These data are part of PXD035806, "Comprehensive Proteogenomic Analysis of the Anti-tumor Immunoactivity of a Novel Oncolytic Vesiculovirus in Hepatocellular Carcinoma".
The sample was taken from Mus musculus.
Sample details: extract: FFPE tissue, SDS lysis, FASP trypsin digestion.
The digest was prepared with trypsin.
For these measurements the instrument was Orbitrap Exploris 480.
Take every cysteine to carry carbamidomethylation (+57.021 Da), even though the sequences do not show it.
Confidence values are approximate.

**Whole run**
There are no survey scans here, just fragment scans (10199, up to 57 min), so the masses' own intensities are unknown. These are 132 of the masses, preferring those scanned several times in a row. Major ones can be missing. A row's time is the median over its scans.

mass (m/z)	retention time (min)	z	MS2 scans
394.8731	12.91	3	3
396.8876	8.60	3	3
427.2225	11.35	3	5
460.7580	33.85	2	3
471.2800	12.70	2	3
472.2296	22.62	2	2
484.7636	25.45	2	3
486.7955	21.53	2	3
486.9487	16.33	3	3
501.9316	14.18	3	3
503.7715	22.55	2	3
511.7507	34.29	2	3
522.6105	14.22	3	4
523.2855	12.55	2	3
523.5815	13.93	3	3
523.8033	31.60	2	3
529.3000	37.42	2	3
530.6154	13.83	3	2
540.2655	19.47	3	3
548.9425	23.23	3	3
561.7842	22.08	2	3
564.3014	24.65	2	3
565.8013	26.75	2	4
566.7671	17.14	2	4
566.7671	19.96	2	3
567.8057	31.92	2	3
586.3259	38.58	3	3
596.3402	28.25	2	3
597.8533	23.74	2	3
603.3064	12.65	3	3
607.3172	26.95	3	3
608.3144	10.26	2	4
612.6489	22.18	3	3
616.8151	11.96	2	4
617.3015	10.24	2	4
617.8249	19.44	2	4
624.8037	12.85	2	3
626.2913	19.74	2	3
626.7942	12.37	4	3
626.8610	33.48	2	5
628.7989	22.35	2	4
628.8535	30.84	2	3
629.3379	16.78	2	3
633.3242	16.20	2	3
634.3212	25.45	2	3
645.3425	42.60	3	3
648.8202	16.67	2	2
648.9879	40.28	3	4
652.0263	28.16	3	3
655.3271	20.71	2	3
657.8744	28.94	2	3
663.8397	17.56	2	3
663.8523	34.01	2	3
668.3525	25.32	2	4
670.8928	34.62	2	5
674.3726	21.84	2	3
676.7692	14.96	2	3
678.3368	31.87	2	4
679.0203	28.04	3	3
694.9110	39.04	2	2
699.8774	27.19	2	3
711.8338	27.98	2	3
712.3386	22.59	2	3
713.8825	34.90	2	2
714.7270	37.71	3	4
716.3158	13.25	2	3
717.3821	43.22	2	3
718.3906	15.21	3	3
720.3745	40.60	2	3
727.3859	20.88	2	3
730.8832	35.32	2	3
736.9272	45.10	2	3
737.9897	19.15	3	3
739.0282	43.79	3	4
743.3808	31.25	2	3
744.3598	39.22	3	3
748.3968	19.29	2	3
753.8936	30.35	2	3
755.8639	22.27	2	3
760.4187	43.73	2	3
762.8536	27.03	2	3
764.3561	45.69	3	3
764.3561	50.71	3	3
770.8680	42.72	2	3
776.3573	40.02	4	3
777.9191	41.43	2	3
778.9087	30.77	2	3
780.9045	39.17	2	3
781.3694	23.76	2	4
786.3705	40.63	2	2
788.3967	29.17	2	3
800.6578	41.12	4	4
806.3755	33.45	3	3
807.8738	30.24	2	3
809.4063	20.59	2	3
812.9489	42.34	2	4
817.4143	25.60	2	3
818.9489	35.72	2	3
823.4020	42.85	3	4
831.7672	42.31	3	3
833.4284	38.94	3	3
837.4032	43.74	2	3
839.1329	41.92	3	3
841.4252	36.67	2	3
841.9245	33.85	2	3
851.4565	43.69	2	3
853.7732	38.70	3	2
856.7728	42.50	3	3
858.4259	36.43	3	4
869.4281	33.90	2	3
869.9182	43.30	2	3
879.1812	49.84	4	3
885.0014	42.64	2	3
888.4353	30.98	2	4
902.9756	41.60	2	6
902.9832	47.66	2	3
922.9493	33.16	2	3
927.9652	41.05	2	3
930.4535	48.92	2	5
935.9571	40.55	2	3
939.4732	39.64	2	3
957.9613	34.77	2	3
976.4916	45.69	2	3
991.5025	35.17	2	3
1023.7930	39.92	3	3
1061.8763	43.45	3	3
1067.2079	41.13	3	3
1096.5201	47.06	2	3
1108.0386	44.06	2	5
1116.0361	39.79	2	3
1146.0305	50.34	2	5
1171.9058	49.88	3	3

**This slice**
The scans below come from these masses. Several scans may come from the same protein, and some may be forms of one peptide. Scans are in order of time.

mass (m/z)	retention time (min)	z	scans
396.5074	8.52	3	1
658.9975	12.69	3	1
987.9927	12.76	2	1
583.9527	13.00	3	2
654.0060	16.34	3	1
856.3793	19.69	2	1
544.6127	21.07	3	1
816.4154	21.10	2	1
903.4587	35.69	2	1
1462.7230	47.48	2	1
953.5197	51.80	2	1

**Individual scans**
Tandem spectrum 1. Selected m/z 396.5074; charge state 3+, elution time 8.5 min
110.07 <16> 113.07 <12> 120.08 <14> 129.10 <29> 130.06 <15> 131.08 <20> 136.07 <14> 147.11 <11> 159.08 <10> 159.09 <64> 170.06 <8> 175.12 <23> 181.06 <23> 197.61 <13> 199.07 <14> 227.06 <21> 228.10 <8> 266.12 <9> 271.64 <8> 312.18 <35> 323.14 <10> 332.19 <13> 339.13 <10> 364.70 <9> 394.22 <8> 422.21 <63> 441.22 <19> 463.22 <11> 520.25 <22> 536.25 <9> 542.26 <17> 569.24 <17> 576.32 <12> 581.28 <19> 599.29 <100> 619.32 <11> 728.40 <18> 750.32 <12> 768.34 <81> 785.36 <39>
First choice: EDGTWGTEHR (confidence 99%)
Protein: Galectin-1 (Lgals1, P16045)
Annotated peaks: 110.07 is imm. H, 131.08 is int(GT-28), 159.08 is int(GT), 159.09 is imm. W, 175.12 is y1, 227.06 is b2-18, 271.64 is y4(2+), 312.18 is y2, 441.22 is y3, 542.26 is y4, 581.28 is y5-18, 599.29 is y5, 768.34 is y6-17, 785.36 is y6

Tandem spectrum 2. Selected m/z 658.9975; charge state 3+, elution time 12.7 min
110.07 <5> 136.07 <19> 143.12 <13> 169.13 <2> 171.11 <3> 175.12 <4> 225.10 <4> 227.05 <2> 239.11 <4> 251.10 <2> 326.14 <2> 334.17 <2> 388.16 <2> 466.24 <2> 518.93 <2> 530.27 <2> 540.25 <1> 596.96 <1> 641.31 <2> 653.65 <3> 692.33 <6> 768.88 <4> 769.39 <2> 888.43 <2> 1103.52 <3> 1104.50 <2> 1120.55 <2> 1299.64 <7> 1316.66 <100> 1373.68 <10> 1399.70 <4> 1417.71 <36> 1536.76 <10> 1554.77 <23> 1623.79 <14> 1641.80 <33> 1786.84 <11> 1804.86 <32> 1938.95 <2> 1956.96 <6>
First choice: GIYSHTPVSQGRPEQYR (confidence 99%)
Protein: Tubulointerstitial nephritis antigen-like (Tinagl1, Q99JR5)
Annotated peaks: 110.07 is imm. H, 136.07 is imm. Y, 143.12 is a2, 171.11 is b2, 175.12 is y1, 225.10 is int(SH), 239.11 is int(HT), 251.10 is int(YS), 326.14 is int(SHT), 334.17 is b3, 388.16 is int(YSH), 466.24 is y3, 540.25 is b5-18, 692.33 is y5, 768.88 is y13-18(2+), 888.43 is y7-17, 1103.52 is y9-17, 1120.55 is y9, 1299.64 is y11-17, 1316.66 is y11, 1399.70 is y12-18, 1417.71 is y12, 1536.76 is y13-18, 1554.77 is y13, 1623.79 is y14-18, 1641.80 is y14, 1786.84 is y15-18, 1804.86 is y15

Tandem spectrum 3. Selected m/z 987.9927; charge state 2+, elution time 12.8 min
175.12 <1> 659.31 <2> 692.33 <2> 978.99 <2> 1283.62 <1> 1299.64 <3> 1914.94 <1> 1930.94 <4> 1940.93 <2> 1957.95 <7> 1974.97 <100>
First choice: GIYSHTPVSQGRPEQYR (confidence 60%); else anything else (confidence 40%)
Protein: Tubulointerstitial nephritis antigen-like (Tinagl1, Q99JR5), if the peptide is right
Annotated peaks: 175.12 is y1, 659.31 is b6, 692.33 is y5, 978.99 is p-18(2+), 1299.64 is y11-17, 1974.97 is p

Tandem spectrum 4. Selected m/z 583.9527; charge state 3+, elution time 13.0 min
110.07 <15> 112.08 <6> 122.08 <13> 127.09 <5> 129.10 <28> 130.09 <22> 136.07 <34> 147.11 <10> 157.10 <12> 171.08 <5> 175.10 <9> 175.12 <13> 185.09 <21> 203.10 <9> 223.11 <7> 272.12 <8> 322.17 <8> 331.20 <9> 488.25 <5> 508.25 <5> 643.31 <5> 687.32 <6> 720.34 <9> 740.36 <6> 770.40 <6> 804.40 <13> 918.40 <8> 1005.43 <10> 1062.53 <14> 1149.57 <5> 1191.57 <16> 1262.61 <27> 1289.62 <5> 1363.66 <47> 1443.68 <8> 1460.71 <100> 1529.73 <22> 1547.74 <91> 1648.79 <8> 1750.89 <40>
First choice: TTSPTAESVRPTESMR (confidence 99%)
Protein: Hormone-sensitive lipase (Lipe, P54310)
Annotated peaks: 175.10 is a2, 175.12 is y1, 185.09 is b2-18, 203.10 is b2, 272.12 is b3-18, 720.34 is y6, 1062.53 is y9, 1191.57 is y10, 1262.61 is y11, 1363.66 is y12, 1443.68 is y13-17, 1460.71 is y13, 1529.73 is y14-18, 1547.74 is y14, 1648.79 is y15

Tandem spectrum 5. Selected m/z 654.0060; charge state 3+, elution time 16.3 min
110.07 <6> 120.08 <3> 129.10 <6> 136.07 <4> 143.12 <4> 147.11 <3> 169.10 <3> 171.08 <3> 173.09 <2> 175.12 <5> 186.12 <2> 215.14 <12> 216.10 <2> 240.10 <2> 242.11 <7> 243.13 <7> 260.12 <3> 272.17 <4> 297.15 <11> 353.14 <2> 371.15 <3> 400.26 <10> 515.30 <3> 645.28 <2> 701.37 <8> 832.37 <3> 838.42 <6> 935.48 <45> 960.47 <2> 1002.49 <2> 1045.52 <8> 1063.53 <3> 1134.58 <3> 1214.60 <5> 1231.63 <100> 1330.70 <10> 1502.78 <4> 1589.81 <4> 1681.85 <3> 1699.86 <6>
First choice: LEQSTAVPAQPHWDKPR (confidence 99%)
Protein: Presequence protease, mitochondrial (Pitrm1, Q8K411)
Annotated peaks: 110.07 is imm. H, 169.10 is int(PA), 173.09 is int(TA), 175.12 is y1, 215.14 is a2, 216.10 is int(QS), 242.11 is int(STA-18), 243.13 is b2, 260.12 is int(STA), 272.17 is y2, 297.15 is int(PAQ), 400.26 is y3, 515.30 is y4, 701.37 is y5, 838.42 is y6, 935.48 is y7, 1045.52 is y8-18, 1063.53 is y8, 1134.58 is y9, 1214.60 is y10-17, 1231.63 is y10, 1330.70 is y11, 1502.78 is y13, 1589.81 is y14, 1699.86 is y15-18

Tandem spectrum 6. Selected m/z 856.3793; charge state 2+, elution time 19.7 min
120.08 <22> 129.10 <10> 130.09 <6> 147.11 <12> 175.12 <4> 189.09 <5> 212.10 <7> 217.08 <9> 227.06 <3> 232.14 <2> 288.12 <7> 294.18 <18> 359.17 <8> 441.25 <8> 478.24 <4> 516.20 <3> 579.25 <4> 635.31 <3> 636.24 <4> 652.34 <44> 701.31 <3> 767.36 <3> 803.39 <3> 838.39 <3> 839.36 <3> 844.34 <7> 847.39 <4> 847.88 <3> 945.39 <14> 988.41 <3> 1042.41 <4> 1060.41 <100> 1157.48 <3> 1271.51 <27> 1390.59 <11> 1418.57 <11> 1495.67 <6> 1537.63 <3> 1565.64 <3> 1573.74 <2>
First choice: (ac)-SDSGPQLDSMGSLTM(ox)K (confidence 55%); else anything else (confidence 45%)
Protein: E3 ubiquitin-protein ligase Itchy (Itch, Q8C863), if the peptide is right
Annotated peaks: 129.10 is y1-18, 130.09 is y1-17, 147.11 is y1, 217.08 is a2, 635.31 is y6-17, 652.34 is y6, 847.39 is p-18(2+), 847.88 is p-17(2+), 1042.41 is b10-18, 1060.41 is b10, 1565.64 is b15

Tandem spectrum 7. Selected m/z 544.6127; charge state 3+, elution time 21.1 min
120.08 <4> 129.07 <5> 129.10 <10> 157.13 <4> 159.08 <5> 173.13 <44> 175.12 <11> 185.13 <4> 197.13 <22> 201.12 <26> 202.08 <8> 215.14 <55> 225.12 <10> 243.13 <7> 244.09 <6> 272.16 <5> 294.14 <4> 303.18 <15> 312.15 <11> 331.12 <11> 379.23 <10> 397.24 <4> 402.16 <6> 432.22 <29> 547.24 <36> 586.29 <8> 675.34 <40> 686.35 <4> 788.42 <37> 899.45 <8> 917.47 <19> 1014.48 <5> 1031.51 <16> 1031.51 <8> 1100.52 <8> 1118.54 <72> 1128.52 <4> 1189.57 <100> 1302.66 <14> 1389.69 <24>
First choice: ELSLASNELKDEGAR (confidence 99%)
Protein: Ribonuclease inhibitor (Rnh1, Q91VI7)
Annotated peaks: 129.07 is int(GA), 157.13 is int(LA-28), 159.08 is int(AS), 173.13 is int(LS-28), 175.12 is y1, 185.13 is int(LA), 201.12 is int(LS), 202.08 is int(SN), 215.14 is a2, 225.12 is b2-18, 243.13 is b2, 244.09 is int(NE), 272.16 is int(SLA), 303.18 is y3, 312.15 is b3-18, 331.12 is int(SNE), 402.16 is int(ASNE), 432.22 is y4, 547.24 is y5, 586.29 is y11-18(2+), 675.34 is y6, 686.35 is y13-18(2+), 788.42 is y7, 899.45 is y8-18, 917.47 is y8, 1014.48 is y9-17, 1031.51 is y9, 1100.52 is y10-18, 1118.54 is y10, 1189.57 is y11, 1302.66 is y12, 1389.69 is y13

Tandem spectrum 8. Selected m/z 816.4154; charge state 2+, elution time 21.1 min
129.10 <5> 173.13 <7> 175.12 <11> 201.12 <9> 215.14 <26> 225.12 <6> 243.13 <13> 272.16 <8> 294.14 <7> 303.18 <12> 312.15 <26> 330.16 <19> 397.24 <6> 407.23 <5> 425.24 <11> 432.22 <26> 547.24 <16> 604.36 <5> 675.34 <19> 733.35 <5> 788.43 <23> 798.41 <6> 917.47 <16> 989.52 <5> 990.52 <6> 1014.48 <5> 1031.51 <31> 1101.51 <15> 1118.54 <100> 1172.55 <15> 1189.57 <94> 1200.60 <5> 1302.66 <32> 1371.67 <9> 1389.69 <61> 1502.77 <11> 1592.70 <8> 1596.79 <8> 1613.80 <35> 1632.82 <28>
Same neutral mass as scan 7, at another charge and at about the same time. Shared peaks include that scan's y6, y7, y8, y9, y10, y11, y12 and y13.
First choice: ELSLASNELKDEGAR (confidence 99%)
Protein: Ribonuclease inhibitor (Rnh1, Q91VI7)
Annotated peaks: 173.13 is int(LS-28), 175.12 is y1, 201.12 is int(LS), 215.14 is a2, 225.12 is b2-18, 243.13 is b2, 303.18 is y3, 312.15 is b3-18, 330.16 is b3, 425.24 is b4-18, 432.22 is y4, 547.24 is y5, 675.34 is y6, 788.43 is y7, 917.47 is y8, 1014.48 is y9-17, 1031.51 is y9, 1101.51 is y10-17, 1118.54 is y10, 1172.55 is y11-17, 1189.57 is y11, 1200.60 is b11, 1302.66 is y12, 1371.67 is y13-18, 1389.69 is y13, 1502.77 is y14

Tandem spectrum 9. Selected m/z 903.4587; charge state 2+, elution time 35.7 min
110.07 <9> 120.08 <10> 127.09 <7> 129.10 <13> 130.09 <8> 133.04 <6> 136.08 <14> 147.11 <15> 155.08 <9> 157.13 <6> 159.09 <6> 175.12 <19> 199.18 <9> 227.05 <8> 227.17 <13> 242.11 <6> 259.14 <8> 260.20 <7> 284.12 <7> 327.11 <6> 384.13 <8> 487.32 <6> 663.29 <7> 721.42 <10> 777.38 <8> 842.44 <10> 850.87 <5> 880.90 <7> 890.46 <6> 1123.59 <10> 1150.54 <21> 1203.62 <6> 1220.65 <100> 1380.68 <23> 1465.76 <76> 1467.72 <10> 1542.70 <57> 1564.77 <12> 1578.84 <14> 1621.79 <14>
First choice: ALGPSCPSSEVYANLIK (confidence 99%)
Protein: 2'-5'-oligoadenylate synthase-like protein 1 (Oasl1, Q8VI94)
Annotated peaks: 127.09 is int(GP-28), 129.10 is y1-18, 130.09 is y1-17, 133.04 is imm. C(cam), 136.08 is imm. Y, 147.11 is y1, 155.08 is int(GP), 157.13 is a2, 199.18 is int(LI-28), 227.17 is int(LI), 242.11 is int(GPS), 260.20 is y2, 487.32 is y4, 663.29 is int(PSSEVY), 721.42 is y6, 1123.59 is y10, 1203.62 is y11-17, 1220.65 is y11, 1380.68 is y12, 1467.72 is y13, 1564.77 is y14, 1621.79 is y15

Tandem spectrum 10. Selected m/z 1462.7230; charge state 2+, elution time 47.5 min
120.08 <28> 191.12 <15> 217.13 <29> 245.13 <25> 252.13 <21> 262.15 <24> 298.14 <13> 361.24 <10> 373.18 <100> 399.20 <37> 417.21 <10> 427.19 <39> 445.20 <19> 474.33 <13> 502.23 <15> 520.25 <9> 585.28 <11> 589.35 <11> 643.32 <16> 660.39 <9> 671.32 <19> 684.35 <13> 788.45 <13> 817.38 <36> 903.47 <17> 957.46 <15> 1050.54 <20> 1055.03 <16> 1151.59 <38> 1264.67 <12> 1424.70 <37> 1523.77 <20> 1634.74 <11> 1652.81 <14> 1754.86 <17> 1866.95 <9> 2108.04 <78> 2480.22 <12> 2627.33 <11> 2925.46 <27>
First choice: EPAFPFQPGSITEVCITFDQADLTIK (confidence 99%)
Protein: Galectin-1 (Lgals1, P16045)
Annotated peaks: 120.08 is imm. F, 217.13 is int(FP-28), 245.13 is int(FP), 298.14 is b3, 361.24 is y3, 373.18 is int(PFQ), 417.21 is a4, 427.19 is b4-18, 445.20 is b4, 474.33 is y4, 502.23 is int(EVCI), 520.25 is int(FPFQ), 589.35 is y5, 660.39 is y6, 671.32 is b6-18, 788.45 is y7, 817.38 is b7, 903.47 is y8, 1050.54 is y9, 1151.59 is y10, 1264.67 is y11, 1424.70 is y12, 1523.77 is y13, 1652.81 is y14, 1866.95 is y16, 2108.04 is y19, 2480.22 is y22

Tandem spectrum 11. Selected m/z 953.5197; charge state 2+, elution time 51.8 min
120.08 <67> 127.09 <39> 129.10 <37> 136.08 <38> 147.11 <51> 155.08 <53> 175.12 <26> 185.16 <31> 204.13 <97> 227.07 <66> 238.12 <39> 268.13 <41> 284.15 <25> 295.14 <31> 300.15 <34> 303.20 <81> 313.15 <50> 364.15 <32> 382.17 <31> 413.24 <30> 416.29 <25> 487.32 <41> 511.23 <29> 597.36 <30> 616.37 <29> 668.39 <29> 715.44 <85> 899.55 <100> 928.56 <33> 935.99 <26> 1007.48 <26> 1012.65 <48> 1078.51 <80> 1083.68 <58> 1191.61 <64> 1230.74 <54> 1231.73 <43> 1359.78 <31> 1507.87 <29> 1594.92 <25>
First choice: GPGTSFEFALAIVEALVGK (confidence 99%)
Protein: Parkinson disease protein 7 homolog (Park7, Q99LX0)
Annotated peaks: 120.08 is imm. F, 127.09 is a2, 129.10 is y1-18, 147.11 is y1, 155.08 is b2, 204.13 is y2, 295.14 is b4-18, 300.15 is int(VEA), 303.20 is y3, 313.15 is b4, 382.17 is b5-18, 413.24 is int(AIVE), 416.29 is y4, 487.32 is y5, 616.37 is y6, 715.44 is y7, 899.55 is y9, 1007.48 is b10, 1012.65 is y10, 1078.51 is b11, 1083.68 is y11, 1191.61 is b12, 1230.74 is y12, 1359.78 is y13

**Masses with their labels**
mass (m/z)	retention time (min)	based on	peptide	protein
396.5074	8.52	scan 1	EDGTWGTEHR	Lgals1
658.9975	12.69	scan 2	GIYSHTPVSQGRPEQYR	Tinagl1
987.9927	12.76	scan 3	GIYSHTPVSQGRPEQYR (uncertain)	Tinagl1, if the peptide is right
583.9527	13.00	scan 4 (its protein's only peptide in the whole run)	TTSPTAESVRPTESMR	Lipe (rests on one peptide)
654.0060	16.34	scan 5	LEQSTAVPAQPHWDKPR	Pitrm1
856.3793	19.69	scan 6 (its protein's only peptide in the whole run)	(ac)-SDSGPQLDSMGSLTM(ox)K (uncertain)	Itch, if the peptide is right (rests on one peptide)
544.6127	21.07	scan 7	ELSLASNELKDEGAR	Rnh1
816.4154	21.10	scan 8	ELSLASNELKDEGAR	Rnh1
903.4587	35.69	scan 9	ALGPSCPSSEVYANLIK	Oasl1
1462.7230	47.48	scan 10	EPAFPFQPGSITEVCITFDQADLTIK	Lgals1
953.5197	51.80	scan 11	GPGTSFEFALAIVEALVGK	Park7

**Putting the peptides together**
- Scans 1 and 10: 2 peptides of Galectin-1 (Lgals1, P16045). These scans cover residues 65-100 of its 135 residues.